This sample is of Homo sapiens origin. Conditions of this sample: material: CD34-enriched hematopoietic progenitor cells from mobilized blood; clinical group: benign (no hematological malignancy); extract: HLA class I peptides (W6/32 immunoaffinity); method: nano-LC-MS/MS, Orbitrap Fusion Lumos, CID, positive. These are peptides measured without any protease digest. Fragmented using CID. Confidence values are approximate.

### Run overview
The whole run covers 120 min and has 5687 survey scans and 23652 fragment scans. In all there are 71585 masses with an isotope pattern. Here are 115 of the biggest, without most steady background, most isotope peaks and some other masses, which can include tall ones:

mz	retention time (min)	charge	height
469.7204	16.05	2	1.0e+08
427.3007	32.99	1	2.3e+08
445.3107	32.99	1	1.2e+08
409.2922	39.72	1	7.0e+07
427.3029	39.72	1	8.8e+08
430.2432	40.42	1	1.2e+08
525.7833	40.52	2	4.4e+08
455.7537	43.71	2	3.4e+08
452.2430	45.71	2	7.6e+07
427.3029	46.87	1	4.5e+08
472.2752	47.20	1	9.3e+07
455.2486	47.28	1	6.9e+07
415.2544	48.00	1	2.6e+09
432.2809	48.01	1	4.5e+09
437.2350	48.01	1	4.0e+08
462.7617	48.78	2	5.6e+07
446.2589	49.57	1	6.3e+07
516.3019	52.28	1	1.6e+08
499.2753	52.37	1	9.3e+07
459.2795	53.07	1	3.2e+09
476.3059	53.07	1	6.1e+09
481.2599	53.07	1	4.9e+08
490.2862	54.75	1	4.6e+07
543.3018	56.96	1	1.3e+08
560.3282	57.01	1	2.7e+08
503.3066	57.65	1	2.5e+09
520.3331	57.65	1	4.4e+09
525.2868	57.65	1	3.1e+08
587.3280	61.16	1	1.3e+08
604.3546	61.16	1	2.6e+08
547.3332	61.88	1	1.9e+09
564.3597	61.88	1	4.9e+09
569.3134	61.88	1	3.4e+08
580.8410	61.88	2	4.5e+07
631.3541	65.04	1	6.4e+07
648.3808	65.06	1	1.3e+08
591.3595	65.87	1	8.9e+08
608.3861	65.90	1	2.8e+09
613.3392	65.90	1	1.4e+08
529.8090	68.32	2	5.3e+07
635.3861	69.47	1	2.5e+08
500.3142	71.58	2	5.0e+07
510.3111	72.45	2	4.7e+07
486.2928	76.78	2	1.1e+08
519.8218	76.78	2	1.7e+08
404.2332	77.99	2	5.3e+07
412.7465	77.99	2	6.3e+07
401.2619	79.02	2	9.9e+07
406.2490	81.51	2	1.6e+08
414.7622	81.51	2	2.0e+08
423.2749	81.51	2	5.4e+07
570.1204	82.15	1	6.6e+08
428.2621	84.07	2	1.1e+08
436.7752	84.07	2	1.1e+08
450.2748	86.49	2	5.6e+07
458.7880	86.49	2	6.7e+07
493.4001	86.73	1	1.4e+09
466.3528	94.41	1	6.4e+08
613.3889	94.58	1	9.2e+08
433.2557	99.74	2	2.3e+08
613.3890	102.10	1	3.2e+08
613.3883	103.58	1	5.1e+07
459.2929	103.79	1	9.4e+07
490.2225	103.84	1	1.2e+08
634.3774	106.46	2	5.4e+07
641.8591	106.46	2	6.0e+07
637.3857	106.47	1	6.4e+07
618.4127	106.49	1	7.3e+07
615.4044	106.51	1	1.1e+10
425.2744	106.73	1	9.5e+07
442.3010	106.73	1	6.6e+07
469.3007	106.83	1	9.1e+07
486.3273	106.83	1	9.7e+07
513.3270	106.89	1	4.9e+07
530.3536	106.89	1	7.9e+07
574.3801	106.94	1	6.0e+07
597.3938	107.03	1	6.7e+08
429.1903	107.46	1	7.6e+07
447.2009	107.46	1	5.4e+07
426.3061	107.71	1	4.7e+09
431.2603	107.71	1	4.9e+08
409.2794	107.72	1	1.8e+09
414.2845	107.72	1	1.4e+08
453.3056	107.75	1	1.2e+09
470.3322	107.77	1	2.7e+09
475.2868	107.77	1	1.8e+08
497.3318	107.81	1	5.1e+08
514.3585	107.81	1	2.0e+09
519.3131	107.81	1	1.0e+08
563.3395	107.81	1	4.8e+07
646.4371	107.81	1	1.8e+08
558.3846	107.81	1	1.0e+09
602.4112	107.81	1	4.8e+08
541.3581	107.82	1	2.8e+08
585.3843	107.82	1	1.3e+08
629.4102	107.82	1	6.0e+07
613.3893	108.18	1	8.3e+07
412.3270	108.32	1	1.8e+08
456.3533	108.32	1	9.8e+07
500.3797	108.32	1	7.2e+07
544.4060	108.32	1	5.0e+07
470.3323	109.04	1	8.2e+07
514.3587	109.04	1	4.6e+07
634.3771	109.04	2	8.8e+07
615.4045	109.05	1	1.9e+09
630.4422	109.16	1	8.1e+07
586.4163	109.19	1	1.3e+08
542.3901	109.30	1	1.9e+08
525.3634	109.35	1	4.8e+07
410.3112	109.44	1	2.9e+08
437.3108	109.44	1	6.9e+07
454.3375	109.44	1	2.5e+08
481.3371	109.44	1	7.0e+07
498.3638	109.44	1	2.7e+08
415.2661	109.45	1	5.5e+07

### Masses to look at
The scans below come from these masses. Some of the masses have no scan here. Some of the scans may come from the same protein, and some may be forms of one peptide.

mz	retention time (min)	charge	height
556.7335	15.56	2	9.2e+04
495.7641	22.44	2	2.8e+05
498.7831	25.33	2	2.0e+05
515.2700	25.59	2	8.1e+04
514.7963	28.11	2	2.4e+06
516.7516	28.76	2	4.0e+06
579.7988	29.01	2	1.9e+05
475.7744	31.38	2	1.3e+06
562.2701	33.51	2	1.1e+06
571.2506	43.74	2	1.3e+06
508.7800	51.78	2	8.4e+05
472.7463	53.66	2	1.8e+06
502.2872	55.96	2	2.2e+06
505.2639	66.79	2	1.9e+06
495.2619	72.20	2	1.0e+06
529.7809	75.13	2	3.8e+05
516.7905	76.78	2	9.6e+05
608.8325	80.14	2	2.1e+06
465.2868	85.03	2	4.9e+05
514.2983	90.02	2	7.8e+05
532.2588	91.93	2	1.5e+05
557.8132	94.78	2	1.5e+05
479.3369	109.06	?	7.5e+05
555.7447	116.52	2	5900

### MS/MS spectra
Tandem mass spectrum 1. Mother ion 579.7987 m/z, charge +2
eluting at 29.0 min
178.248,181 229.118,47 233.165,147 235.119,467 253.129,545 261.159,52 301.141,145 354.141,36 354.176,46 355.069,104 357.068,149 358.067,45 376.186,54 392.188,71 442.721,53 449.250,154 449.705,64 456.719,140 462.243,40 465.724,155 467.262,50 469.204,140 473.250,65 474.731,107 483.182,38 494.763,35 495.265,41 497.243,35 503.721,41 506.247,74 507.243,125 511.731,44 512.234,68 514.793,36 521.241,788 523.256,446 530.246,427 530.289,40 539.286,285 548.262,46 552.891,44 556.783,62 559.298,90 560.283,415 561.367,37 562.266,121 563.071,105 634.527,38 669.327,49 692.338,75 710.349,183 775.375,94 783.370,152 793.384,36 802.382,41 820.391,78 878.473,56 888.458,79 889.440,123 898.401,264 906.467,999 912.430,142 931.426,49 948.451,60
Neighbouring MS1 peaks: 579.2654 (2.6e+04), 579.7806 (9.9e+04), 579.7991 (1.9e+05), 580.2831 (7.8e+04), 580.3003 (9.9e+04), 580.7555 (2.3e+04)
Assignment: LPQQDQPVPH, 0.99
Source protein: Myeloblastin (PRTN3, P24158)
Labelled peaks:
235.119  y2-H2O
253.129  y2
354.176  internal PQQ
449.250  y4
465.724  y8-H2O++
467.262  b4
469.204  internal PQQD
474.731  y8++
523.256  y9++
560.283  y5-NH3
692.338  y6
710.349  b6
802.382  y7-H2O
820.391  y7
878.473  a8
888.458  b8-H2O
889.440  b8-NH3
906.467  b8
931.426  y8-NH3
948.451  y8
Likely interfering peptide: FLDNERHEV, 2+, precursor 579.78. Ions: b2 261.159, b3 376.186, y5 669.327, b6 775.375, y6 783.370, y7 898.401, b7 912.430

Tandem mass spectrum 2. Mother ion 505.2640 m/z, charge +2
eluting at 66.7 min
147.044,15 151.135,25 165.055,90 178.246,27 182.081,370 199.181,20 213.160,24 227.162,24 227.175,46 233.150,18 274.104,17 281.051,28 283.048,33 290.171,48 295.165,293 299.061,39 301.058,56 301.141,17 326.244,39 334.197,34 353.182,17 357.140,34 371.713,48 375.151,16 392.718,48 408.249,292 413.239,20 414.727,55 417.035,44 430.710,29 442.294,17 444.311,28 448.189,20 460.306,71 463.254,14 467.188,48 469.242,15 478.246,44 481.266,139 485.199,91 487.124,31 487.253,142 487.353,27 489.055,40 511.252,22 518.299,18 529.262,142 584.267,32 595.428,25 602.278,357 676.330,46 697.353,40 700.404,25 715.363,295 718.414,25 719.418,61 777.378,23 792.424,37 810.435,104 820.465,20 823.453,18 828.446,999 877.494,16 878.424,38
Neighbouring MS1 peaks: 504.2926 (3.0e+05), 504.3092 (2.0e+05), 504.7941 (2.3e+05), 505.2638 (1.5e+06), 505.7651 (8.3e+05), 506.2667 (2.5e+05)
Assignment: DASTQVLLY, 0.99
Source protein: Tyrosine-protein kinase JAK3 (JAK3, P52333)
Labelled peaks:
182.081  y1
199.181  internal LL-CO
213.160  internal VL
227.175  internal LL
274.104  b3
295.165  y2
326.244  internal VLL
357.140  b4-H2O
375.151  b4
408.249  y3
485.199  b5-H2O
584.267  b6-H2O
602.278  b6
697.353  b7-H2O
715.363  b7
718.414  y6-H2O
810.435  b8-H2O
823.453  y7
828.446  b8
Likely interfering peptide: EQLGTFTTL, 2+, precursor 505.26. Ions: y2 233.150, y3 334.197, y4 481.266, b5 529.262, b6 676.330, b7 777.378, b8 878.424

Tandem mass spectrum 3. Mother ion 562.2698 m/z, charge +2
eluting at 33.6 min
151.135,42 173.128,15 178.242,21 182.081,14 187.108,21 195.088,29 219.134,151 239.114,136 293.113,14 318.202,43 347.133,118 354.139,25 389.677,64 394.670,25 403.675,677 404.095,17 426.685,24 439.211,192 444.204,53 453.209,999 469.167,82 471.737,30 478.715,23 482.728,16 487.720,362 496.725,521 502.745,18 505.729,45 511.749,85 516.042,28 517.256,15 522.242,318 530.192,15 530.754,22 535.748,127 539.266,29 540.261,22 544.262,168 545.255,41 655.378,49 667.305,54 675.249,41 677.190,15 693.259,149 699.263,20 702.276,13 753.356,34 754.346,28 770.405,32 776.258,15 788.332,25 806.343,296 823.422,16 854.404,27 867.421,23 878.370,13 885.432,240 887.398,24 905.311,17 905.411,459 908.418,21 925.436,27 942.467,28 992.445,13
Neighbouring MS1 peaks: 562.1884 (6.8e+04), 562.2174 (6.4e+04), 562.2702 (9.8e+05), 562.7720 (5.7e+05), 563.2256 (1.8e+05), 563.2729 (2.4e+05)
Assignment: THDDSHLVSL, 0.99
Source protein: Echinoderm microtubule-associated protein-like 3 (EML3, Q32P44)
Labelled peaks:
187.108  internal VS
219.134  y2
239.114  b2
318.202  y3
347.133  b6++
354.139  b3
394.670  b7-H2O++
403.675  b7++
444.204  b8-H2O++
453.209  b8++
469.167  b4
487.720  b9-H2O++
496.725  b9++
502.745  y9-H2O++
511.749  y9++
655.378  y6
675.249  b6-H2O
693.259  b6
770.405  y7
788.332  b7-H2O
806.343  b7
867.421  y8-H2O
885.432  y8
887.398  b8-H2O
905.411  b8
992.445  b9

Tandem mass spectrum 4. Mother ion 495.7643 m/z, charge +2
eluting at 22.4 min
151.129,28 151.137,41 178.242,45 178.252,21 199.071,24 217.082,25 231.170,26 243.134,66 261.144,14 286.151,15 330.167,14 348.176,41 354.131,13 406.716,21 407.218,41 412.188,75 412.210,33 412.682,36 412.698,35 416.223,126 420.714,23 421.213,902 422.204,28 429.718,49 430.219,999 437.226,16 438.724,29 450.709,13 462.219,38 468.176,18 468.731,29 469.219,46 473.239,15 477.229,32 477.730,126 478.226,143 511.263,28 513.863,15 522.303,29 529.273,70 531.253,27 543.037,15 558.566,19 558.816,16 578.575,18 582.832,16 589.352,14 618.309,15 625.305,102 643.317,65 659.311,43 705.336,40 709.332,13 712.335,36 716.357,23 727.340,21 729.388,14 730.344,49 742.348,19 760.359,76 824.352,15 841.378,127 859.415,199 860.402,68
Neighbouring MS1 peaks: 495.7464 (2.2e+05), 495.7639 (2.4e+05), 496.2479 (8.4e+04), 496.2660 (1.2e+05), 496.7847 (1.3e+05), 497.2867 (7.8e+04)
Assignment: ARSTDQTVL, 0.99
Source protein: Ran-binding protein 9 (RANBP9, Q96S59)
Labelled peaks:
199.071  internal TD-H2O
217.082  internal TD
231.170  y2
416.223  b4
421.213  b8-H2O++
430.219  b8++
531.253  b5
659.311  b6
742.348  b7-H2O
760.359  b7
Likely interfering peptide: ERSGVNSEL, 2+, precursor 495.75. Ions: y2 261.144, b2 286.151, y3 348.176, y4 462.219, b5 529.273, y6 618.309, b6 643.317, y7 705.336, b7 730.344

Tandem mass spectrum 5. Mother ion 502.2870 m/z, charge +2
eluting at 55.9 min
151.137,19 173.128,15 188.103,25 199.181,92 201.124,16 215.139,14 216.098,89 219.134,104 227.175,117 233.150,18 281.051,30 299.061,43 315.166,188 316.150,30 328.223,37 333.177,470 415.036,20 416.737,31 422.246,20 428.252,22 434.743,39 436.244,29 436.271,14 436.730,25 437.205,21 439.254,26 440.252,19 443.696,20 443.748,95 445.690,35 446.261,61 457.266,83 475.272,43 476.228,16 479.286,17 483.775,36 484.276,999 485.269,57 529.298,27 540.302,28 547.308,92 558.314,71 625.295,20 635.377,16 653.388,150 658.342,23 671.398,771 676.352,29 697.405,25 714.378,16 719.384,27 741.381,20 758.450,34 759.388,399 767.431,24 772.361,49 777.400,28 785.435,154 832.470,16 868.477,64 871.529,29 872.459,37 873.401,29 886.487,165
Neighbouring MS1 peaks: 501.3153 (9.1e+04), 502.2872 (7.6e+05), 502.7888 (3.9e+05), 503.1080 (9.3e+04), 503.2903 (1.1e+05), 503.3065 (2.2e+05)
Assignment: ILTETINTV, 0.99
Source protein: General vesicular transport factor p115 (USO1, O60763)
Labelled peaks:
188.103  internal NT-CO
199.181  a2
201.124  y2-H2O
215.139  internal LT
216.098  internal NT
219.134  y2
227.175  b2
315.166  y3-H2O
316.150  y3-NH3
328.223  b3
333.177  y3
428.252  y4-H2O
439.254  b4-H2O
446.261  y4
457.266  b4
529.298  y5-H2O
540.302  b5-H2O
547.308  y5
558.314  b5
653.388  b6-H2O
658.342  y6-H2O
671.398  b6
676.352  y6
759.388  y7-H2O
767.431  b7-H2O
777.400  y7
785.435  b7
868.477  b8-H2O
886.487  b8

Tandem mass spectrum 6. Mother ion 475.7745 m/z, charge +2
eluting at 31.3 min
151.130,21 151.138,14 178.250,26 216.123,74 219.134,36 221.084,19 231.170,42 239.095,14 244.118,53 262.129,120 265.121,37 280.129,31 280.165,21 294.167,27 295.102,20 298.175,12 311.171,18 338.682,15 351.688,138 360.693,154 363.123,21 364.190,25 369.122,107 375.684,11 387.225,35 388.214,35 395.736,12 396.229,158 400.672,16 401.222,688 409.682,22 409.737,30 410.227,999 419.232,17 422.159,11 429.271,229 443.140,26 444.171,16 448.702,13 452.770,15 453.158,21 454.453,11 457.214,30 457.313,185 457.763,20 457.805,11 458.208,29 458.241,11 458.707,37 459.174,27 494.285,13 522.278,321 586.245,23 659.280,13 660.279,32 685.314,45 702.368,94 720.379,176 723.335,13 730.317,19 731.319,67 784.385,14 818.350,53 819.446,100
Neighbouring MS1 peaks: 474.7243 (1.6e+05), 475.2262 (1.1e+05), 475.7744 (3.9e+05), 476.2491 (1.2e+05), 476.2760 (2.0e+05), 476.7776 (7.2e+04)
Assignment: HRIDPTVL, 0.98
Source protein: Phosphatidylglycerophosphatase and protein-tyrosine phosphatase 1 (PTPMT1, Q8WUK0)
Labelled peaks:
231.170  y2
280.165  internal PTV-H2O
294.167  b2
298.175  internal PTV
351.688  b6-H2O++
360.693  b6++
401.222  b7-H2O++
410.227  b7++
429.271  y4
494.285  a4
522.278  b4
702.368  b6-H2O
720.379  b6
819.446  b7

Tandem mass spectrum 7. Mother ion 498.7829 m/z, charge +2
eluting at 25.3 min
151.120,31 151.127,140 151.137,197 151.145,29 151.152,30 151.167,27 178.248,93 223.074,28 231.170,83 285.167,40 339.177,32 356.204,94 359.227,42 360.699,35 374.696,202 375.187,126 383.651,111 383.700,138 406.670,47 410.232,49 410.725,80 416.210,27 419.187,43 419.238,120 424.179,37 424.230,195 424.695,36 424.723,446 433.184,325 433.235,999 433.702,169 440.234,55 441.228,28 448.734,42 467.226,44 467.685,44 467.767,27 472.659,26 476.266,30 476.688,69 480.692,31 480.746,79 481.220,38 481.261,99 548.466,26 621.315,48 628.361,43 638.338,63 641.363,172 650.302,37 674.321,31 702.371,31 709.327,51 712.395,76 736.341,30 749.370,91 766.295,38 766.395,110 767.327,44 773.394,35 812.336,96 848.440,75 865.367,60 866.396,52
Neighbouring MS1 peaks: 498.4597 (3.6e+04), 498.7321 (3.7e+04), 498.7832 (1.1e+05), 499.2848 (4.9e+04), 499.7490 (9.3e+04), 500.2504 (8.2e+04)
Assignment: QRAPGQQVL, 0.99
Source protein: Zinc finger and SCAN domain-containing protein 32 (ZSCAN32, Q9NX65)
Labelled peaks:
231.170  y2
285.167  b2
339.177  b3-NH3
356.204  b3
359.227  y3
374.696  b7-H2O++
375.187  b7-NH3++
383.700  b7++
424.230  b8-H2O++
424.723  b8-NH3++
433.235  b8++
621.315  b6-NH3
638.338  b6
641.363  y6
712.395  y7
749.370  b7-NH3
766.395  b7
848.440  b8-NH3

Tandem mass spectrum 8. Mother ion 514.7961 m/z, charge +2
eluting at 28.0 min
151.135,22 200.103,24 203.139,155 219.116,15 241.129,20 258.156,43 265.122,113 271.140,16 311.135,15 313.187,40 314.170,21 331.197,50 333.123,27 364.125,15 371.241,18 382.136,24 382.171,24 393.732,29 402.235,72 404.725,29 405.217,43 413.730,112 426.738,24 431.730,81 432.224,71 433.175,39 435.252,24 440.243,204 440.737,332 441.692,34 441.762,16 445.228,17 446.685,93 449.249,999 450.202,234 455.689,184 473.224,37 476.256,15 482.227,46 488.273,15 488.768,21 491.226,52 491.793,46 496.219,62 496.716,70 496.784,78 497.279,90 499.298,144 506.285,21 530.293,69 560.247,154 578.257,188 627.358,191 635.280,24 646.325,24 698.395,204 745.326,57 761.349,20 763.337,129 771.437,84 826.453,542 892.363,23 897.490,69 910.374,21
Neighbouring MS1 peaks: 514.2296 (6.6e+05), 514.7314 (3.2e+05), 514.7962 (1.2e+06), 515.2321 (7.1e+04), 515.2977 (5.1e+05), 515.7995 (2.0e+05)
Assignment: TRLQQAQAL, 0.99
Source protein: Uroplakin-3b-like protein 1 (UPK3BL1, B0FP48)
Labelled peaks:
200.103  internal QA
203.139  y2
241.129  b2-NH3
258.156  b2
271.140  internal AQA
313.187  y3-H2O
314.170  y3-NH3
331.197  y3
371.241  b3
402.235  y4
404.725  b7-H2O++
405.217  b7-NH3++
413.730  b7++
440.243  b8-H2O++
440.737  b8-NH3++
449.249  b8++
499.298  b4
506.285  prec-NH3++
530.293  y5
627.358  b5
698.395  b6
771.437  y7
826.453  b7
897.490  b8
Likely interfering peptide: EHDPVGQM(ox)V, 2+, precursor 514.23. Ions: y2 265.122, b3 382.136, y4 450.202, b5 578.257, b6 635.280, y6 646.325, y7 761.349, b7 763.337, b8 910.374

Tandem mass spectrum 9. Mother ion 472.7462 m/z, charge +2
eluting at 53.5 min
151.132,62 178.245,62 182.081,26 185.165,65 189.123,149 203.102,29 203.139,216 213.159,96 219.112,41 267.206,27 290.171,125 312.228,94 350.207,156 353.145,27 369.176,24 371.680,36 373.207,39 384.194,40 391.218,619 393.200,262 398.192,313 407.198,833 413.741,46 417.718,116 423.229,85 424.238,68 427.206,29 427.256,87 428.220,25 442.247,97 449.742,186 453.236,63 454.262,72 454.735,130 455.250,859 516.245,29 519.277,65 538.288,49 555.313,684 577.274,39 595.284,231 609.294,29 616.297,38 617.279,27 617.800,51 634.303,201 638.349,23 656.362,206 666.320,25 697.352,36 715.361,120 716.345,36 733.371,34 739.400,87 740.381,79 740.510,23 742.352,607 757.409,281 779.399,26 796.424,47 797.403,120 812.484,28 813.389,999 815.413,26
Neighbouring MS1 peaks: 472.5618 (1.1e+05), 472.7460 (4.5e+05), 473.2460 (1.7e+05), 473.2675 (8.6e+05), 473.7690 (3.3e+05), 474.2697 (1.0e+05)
Assignment: AHEGSIFAL, 0.55
Source protein: Echinoderm microtubule-associated protein-like 3 (EML3, Q32P44), if the peptide is right
Labelled peaks:
203.139  y2
350.207  y3
371.680  b7++
398.192  b8-H2O++
407.198  b8++
428.220  y8-H2O++
577.274  b6-H2O
595.284  b6
742.352  b7
813.389  b8
Likely interfering peptide: VLVDQTTGL, 2+, precursor 473.27. Ions: y2 189.123, b2 213.159, y3 290.171, b3 312.228, y4 391.218, b4 427.256, y5 519.277, b5 555.313, y6 634.303, b6 656.362, y7 733.371, b7 757.409

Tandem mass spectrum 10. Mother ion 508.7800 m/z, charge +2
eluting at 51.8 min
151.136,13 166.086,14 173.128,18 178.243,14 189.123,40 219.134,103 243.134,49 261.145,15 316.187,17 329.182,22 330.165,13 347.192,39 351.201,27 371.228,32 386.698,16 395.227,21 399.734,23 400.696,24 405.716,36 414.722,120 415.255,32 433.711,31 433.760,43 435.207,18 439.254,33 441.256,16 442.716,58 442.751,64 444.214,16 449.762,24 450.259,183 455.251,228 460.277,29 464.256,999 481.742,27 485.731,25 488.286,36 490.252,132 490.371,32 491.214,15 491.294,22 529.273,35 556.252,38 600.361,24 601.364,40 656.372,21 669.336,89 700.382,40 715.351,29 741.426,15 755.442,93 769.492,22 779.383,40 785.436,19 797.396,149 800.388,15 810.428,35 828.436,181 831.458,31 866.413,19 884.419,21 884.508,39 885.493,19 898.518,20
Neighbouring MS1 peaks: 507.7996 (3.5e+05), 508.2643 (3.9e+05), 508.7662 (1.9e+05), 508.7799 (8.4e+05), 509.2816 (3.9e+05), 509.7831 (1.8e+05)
Assignment: ERSGVWLVA, 0.98
Source protein: Mediator of RNA polymerase II transcription subunit 12 (MED12, Q93074)
Labelled peaks:
189.123  y2
405.716  b7-H2O++
414.722  b7++
455.251  b8-H2O++
464.256  b8++
488.286  y4
529.273  b5
715.351  b6
810.428  b7-H2O
828.436  b7
Likely interfering peptide: EHFAALQSL, 2+, precursor 508.26. Ions: y2 219.134, y3 347.192, y4 460.277, b5 556.252, b6 669.336, b7 797.396

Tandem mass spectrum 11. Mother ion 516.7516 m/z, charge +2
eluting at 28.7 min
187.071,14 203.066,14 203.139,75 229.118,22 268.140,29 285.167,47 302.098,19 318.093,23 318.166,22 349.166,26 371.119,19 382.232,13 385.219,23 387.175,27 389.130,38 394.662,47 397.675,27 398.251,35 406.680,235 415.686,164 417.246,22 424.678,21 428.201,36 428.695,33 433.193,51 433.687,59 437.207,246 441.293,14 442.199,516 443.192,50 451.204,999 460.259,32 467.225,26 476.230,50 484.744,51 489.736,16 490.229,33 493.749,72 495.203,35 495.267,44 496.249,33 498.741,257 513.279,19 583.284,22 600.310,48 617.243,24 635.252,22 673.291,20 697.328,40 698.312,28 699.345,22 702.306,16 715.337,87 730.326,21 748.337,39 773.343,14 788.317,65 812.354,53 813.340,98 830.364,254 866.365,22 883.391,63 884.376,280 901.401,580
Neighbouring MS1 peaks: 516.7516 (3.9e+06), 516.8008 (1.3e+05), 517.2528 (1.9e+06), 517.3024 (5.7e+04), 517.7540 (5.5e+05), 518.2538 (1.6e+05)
Assignment: QRIDSDDAL, 0.99
Source protein: Cyclin-dependent kinase 9 (CDK9, P50750)
Labelled peaks:
187.071  internal DA
203.066  internal DS
203.139  y2
229.118  internal ID
268.140  b2-NH3
285.167  b2
302.098  internal DDA
318.093  internal DSD
318.166  y3
349.166  b6-H2O++
385.219  internal RID
389.130  internal SDDA
398.251  b3
406.680  b7-H2O++
415.686  b7++
433.193  y4
442.199  b8-H2O++
451.204  b8++
495.267  b4-H2O
496.249  b4-NH3
513.279  b4
583.284  b5-NH3
600.310  b5
617.243  y6-H2O
635.252  y6
697.328  b6-H2O
698.312  b6-NH3
715.337  b6
730.326  y7-H2O
748.337  y7
812.354  b7-H2O
813.340  b7-NH3
830.364  b7
883.391  b8-H2O
884.376  b8-NH3
901.401  b8

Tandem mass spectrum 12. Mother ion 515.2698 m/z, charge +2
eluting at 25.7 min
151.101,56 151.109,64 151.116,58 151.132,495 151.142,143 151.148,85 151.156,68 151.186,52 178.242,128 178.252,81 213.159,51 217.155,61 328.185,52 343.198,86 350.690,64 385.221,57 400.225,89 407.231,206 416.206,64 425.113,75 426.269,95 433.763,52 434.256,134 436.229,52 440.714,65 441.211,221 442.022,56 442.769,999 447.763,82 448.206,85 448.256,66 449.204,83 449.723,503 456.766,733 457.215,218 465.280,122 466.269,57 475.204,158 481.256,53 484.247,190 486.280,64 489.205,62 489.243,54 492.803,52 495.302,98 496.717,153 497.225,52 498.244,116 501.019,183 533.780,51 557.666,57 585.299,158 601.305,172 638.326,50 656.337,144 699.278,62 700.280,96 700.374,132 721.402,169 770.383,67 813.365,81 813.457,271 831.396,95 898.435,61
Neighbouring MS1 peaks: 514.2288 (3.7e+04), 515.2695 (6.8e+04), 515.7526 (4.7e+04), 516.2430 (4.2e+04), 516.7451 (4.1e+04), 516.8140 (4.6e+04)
Assignment: LRDAEANQL, 0.95
Source protein: Centriolin (CNTRL, Q7Z7A1)
Labelled peaks:
385.221  b3
440.714  b8-H2O++
441.211  b8-NH3++
449.723  b8++
585.299  b5
638.326  b6-H2O
656.337  b6
770.383  b7
898.435  b8
Likely interfering peptide: NRSKDVLVV, 2+, precursor 515.31. Ions: y2 217.155, b4 486.280, b5 601.305, b6 700.374, b7 813.457

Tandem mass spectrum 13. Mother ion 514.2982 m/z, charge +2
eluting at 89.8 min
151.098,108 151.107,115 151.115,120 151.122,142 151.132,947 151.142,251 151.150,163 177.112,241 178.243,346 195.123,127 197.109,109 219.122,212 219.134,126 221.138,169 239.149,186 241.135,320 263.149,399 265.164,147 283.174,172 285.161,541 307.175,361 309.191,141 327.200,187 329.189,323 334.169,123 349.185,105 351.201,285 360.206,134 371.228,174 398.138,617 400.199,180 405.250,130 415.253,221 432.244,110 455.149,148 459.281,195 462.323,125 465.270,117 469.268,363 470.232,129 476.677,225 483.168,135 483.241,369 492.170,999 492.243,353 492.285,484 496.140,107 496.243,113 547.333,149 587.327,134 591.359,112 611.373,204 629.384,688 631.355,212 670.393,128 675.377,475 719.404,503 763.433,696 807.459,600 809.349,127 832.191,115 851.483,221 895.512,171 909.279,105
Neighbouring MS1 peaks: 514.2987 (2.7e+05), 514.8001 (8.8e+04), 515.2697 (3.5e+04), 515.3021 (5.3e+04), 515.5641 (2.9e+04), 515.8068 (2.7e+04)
Assignment: no confident match

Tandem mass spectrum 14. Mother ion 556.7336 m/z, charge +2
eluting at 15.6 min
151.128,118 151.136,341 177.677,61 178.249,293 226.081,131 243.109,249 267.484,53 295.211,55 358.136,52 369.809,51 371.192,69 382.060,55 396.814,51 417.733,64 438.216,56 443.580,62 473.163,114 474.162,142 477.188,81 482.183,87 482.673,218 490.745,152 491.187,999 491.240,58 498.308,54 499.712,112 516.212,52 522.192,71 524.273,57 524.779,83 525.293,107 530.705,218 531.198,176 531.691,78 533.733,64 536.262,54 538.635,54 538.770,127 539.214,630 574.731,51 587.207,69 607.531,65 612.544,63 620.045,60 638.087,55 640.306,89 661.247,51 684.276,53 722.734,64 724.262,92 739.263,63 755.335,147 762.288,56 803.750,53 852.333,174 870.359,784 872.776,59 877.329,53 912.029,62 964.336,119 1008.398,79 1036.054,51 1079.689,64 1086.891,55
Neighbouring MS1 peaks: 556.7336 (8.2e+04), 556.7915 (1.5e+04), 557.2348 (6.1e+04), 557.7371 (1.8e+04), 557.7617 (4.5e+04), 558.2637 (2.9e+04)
Assignment: NQDDNHQEL, 0.99
Source protein: Vacuolar protein sorting-associated protein 16 homolog (VPS16, Q9H269)
Labelled peaks:
226.081  b2-NH3
243.109  b2
358.136  b3
371.192  y3-H2O
473.163  b4
482.183  b8-H2O++
482.673  b8-NH3++
491.187  b8++
499.712  y8++
587.207  b5
640.306  y5
724.262  b6
755.335  y6
870.359  y7
964.336  b8-NH3

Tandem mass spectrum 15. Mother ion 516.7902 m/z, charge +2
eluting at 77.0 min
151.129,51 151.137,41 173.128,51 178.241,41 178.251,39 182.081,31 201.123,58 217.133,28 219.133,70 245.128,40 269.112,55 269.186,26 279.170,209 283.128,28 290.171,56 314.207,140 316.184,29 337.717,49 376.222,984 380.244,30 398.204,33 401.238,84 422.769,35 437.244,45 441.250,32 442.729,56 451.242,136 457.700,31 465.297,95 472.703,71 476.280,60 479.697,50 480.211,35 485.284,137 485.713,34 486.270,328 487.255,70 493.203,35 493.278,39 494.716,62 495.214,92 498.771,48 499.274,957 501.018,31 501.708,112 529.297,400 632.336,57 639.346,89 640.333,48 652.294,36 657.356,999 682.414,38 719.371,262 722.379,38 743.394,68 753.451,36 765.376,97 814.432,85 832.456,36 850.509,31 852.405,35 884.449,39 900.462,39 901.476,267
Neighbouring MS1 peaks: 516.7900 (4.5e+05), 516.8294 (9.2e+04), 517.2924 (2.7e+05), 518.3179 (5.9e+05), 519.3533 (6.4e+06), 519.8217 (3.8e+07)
Assignment: SLLSQQPFL, 0.99
Source protein: Mediator of RNA polymerase II transcription subunit 12 (MED12, Q93074) (or a close relative)
Labelled peaks:
173.128  a2
201.123  b2
217.133  internal PF-CO
245.128  internal PF
279.170  y2
314.207  b3
376.222  y3
401.238  b4
486.270  y4-H2O
487.255  y4-NH3
529.297  b5
632.336  y5
639.346  b6-H2O
640.333  b6-NH3
657.356  b6
719.371  y6
832.456  y7
884.449  b8-NH3
901.476  b8

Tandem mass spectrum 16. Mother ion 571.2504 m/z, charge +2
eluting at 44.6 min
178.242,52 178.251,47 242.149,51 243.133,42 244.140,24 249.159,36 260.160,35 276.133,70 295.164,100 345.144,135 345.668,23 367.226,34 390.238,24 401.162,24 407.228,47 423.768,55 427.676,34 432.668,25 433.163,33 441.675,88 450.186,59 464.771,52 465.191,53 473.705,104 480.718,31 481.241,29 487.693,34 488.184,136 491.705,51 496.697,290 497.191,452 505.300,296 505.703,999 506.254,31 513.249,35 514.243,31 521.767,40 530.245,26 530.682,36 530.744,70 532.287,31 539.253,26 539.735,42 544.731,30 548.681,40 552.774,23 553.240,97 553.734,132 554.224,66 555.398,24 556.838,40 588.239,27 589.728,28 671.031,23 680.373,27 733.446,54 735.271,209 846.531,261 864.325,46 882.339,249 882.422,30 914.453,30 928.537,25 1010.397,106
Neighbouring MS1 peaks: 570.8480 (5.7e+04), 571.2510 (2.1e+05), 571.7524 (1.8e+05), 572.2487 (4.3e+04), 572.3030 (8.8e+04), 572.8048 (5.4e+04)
Assignment: SRDDNM(ox)FQI, 0.99
Source protein: Activated RNA polymerase II transcriptional coactivator p15 (SUB1, P53999)
Labelled peaks:
242.149  y2-H2O
243.133  y2-NH3
244.140  b2
260.160  y2
276.133  internal FQ
407.228  y3
432.668  b7-H2O++
433.163  b7-NH3++
441.675  b7++
496.697  b8-H2O++
497.191  b8-NH3++
505.703  b8++
539.253  prec-CH4SO++
588.239  b5
735.271  b6
864.325  b7-H2O
882.339  b7
1010.397  b8

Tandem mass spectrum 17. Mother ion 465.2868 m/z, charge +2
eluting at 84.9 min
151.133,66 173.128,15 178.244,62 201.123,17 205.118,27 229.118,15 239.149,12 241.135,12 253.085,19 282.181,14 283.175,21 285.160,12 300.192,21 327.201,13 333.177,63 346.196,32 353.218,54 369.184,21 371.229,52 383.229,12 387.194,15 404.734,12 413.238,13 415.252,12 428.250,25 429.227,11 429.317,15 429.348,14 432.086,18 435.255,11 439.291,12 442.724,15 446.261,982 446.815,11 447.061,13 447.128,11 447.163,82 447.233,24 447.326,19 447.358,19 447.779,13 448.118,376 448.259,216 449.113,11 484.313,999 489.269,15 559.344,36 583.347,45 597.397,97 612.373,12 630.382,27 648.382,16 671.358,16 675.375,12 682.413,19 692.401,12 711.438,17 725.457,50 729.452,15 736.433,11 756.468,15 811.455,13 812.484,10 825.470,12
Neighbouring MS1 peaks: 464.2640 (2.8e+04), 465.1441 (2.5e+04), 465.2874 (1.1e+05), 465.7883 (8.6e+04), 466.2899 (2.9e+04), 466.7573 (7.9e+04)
Assignment: SLVAILQSV, 0.99
Source protein: Interferon alpha-inducible protein 27-like protein 1 (IFI27L1, Q96BM0)
Labelled peaks:
173.128  a2
201.123  b2
205.118  y2
282.181  b3-H2O
300.192  b3
333.177  y3
353.218  b4-H2O
371.229  b4
428.250  y4-H2O
446.261  y4
484.313  b5
559.344  y5
597.397  b6
612.373  y6-H2O
630.382  y6
711.438  y7-H2O
725.457  b7
729.452  y7
812.484  b8

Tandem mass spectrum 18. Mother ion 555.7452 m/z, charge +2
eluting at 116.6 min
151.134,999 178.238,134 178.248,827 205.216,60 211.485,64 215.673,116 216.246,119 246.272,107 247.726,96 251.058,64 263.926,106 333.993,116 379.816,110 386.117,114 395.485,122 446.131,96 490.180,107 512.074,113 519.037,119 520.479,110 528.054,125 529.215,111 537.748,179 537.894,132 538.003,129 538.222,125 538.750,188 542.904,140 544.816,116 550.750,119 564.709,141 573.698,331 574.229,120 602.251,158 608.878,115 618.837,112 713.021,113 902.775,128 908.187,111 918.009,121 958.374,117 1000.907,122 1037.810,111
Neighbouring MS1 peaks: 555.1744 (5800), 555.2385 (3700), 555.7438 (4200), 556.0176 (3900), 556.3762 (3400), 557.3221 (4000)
Assignment: no peptide assigned

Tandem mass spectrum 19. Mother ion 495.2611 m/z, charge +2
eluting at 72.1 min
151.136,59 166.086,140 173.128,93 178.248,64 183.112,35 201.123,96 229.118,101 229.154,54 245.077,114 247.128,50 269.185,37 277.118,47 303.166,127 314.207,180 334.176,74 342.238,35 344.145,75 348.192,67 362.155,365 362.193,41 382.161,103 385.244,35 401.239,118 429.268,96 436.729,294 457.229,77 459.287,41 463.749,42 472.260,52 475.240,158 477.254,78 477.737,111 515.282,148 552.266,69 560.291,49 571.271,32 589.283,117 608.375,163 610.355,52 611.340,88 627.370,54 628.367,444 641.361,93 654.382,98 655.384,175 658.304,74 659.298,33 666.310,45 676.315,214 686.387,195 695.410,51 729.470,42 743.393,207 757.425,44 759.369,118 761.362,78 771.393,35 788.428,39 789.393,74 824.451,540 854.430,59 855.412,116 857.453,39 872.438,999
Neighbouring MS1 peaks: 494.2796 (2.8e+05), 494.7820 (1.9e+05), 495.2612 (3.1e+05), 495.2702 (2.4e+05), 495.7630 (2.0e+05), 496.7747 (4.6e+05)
Assignment: SLLSNLDEV, 0.80 or SIISNLDEV, 0.20
Source protein: Programmed cell death 6-interacting protein (PDCD6IP, Q8WUM4) (or a close relative)
Labelled peaks, assuming the first:
173.128  a2
183.112  b2-H2O
201.123  b2
229.118  y2-H2O
245.077  internal DE
247.128  y2
314.207  b3
344.145  y3-H2O
362.155  y3
401.239  b4
457.229  y4-H2O
475.240  y4
515.282  b5
571.271  y5-H2O
589.283  y5
610.355  b6-H2O
611.340  b6-NH3
628.367  b6
658.304  y6-H2O
676.315  y6
743.393  b7
771.393  y7-H2O
789.393  y7
854.430  b8-H2O
855.412  b8-NH3
872.438  b8

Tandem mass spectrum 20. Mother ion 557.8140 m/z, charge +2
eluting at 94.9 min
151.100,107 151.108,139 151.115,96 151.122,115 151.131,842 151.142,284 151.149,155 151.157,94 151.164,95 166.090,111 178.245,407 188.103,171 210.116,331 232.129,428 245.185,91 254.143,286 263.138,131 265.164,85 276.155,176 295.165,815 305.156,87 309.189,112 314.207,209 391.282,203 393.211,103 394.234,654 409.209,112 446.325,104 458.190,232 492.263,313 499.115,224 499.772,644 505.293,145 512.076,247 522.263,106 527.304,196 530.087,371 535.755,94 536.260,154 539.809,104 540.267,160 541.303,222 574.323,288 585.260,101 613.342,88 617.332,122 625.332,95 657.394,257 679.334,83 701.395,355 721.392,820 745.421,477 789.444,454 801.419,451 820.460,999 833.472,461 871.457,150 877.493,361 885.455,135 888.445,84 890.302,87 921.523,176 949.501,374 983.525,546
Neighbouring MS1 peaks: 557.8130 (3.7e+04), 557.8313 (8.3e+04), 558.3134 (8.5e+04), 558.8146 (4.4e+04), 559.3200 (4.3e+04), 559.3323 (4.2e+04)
Assignment: ILSPYFVYL, 0.99
Source protein: Organic cation/carnitine transporter 2 (SLC22A5, O76082)
Labelled peaks:
295.165  y2
314.207  b3
394.234  y3
541.303  y4
574.323  b5
721.392  b6
801.419  y6
820.460  b7
888.445  y7
983.525  b8

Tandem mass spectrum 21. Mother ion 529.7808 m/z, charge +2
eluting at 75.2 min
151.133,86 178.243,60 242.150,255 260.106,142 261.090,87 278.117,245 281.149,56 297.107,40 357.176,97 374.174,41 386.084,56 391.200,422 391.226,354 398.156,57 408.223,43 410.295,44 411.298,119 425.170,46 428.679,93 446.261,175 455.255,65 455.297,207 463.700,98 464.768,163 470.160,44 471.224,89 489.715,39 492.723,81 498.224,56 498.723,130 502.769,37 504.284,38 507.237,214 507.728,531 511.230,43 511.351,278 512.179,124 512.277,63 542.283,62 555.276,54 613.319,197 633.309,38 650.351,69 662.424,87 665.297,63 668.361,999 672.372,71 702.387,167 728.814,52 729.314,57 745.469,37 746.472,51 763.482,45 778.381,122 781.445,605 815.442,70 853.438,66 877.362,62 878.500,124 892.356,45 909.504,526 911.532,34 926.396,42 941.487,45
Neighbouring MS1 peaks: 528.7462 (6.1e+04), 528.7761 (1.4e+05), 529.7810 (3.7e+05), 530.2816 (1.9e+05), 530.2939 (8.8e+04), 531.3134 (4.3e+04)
Assignment: QLDPTLLQM, 0.99
Source protein: Transcriptional repressor CTCF (CTCF, P49711)
Labelled peaks:
242.150  b2
260.106  y2-H2O
261.090  y2-NH3
278.117  y2
357.176  b3
374.174  y3-NH3
391.200  y3
504.284  y4
555.276  b5
650.351  b6-H2O
668.361  b6
702.387  y6
781.445  b7
909.504  b8

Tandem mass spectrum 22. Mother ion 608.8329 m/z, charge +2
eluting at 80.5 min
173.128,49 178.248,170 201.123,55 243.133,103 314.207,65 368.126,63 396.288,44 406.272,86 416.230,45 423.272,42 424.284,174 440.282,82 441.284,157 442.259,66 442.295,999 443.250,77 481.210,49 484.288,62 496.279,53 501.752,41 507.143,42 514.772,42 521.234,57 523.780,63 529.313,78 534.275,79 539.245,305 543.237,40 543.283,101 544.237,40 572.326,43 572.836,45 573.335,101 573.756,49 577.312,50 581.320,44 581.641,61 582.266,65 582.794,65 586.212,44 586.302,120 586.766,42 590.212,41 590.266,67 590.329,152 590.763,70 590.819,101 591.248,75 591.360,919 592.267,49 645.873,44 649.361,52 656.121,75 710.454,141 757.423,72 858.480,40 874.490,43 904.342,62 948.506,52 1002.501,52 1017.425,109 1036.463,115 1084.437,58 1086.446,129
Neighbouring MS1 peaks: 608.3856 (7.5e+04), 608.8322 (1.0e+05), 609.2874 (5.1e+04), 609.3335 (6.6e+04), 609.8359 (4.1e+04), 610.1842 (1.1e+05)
Assignment: GLTSTDLLFHL, 0.90
Source protein: DNA polymerase alpha subunit B (POLA2, Q14181)
Labelled peaks:
416.230  y3
514.772  y9-H2O++
523.780  y9++
529.313  y4
534.275  b10-H2O++
543.283  b10++
757.423  y6
858.480  y7
948.506  b9

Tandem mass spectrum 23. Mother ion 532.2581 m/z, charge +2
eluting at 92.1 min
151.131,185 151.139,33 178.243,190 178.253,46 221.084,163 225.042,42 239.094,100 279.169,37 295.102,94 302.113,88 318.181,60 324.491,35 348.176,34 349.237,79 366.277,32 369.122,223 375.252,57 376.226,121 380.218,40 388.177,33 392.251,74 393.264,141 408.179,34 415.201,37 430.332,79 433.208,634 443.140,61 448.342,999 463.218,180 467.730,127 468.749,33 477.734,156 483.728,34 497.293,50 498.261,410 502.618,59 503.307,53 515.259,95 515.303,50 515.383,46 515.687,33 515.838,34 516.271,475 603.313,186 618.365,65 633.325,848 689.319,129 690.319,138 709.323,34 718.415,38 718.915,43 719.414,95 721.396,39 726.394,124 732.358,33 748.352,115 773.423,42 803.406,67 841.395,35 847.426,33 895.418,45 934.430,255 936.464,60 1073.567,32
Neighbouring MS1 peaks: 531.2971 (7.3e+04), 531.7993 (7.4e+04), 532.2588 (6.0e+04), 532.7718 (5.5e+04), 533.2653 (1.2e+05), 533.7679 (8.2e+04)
Assignment: no peptide assigned

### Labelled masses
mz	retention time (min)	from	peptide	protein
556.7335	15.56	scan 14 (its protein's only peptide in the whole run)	NQDDNHQEL	VPS16 (rests on one peptide)
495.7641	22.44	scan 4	ARSTDQTVL	RANBP9
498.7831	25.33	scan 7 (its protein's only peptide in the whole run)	QRAPGQQVL	ZSCAN32 (rests on one peptide)
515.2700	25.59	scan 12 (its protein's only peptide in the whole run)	LRDAEANQL	CNTRL (rests on one peptide)
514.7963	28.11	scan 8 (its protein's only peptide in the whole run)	TRLQQAQAL	UPK3BL1 (rests on one peptide)
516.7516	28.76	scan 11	QRIDSDDAL	CDK9
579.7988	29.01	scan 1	LPQQDQPVPH	PRTN3
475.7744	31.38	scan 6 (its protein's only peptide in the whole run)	HRIDPTVL	PTPMT1 (rests on one peptide)
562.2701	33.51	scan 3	THDDSHLVSL	EML3
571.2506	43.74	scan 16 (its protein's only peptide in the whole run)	SRDDNM(ox)FQI	SUB1 (rests on one peptide)
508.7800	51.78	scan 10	ERSGVWLVA	MED12
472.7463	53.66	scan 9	AHEGSIFAL (uncertain)	EML3, if the peptide is right
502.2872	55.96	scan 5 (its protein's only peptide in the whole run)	ILTETINTV	USO1 (rests on one peptide)
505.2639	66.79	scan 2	DASTQVLLY	JAK3
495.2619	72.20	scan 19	SLLSNLDEV (I or L uncertain)	PDCD6IP (or a close relative)
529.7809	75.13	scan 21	QLDPTLLQM	CTCF
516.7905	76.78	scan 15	SLLSQQPFL	MED12 (or a close relative)
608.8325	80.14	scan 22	GLTSTDLLFHL	POLA2
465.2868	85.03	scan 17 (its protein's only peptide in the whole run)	SLVAILQSV	IFI27L1 (rests on one peptide)
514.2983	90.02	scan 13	unlabelled	-
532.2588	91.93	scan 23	unlabelled	-
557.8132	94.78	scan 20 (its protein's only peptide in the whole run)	ILSPYFVYL	SLC22A5 (rests on one peptide)
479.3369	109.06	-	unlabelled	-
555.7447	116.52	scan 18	unlabelled	-

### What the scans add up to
- Scans 10 and 15: 2 peptides of Mediator of RNA polymerase II transcription subunit 12 (MED12, Q93074). These scans cover residues 1421-1429 and 1474-1482 of its 2177 residues. 1 of the peptides could also come from a close relative.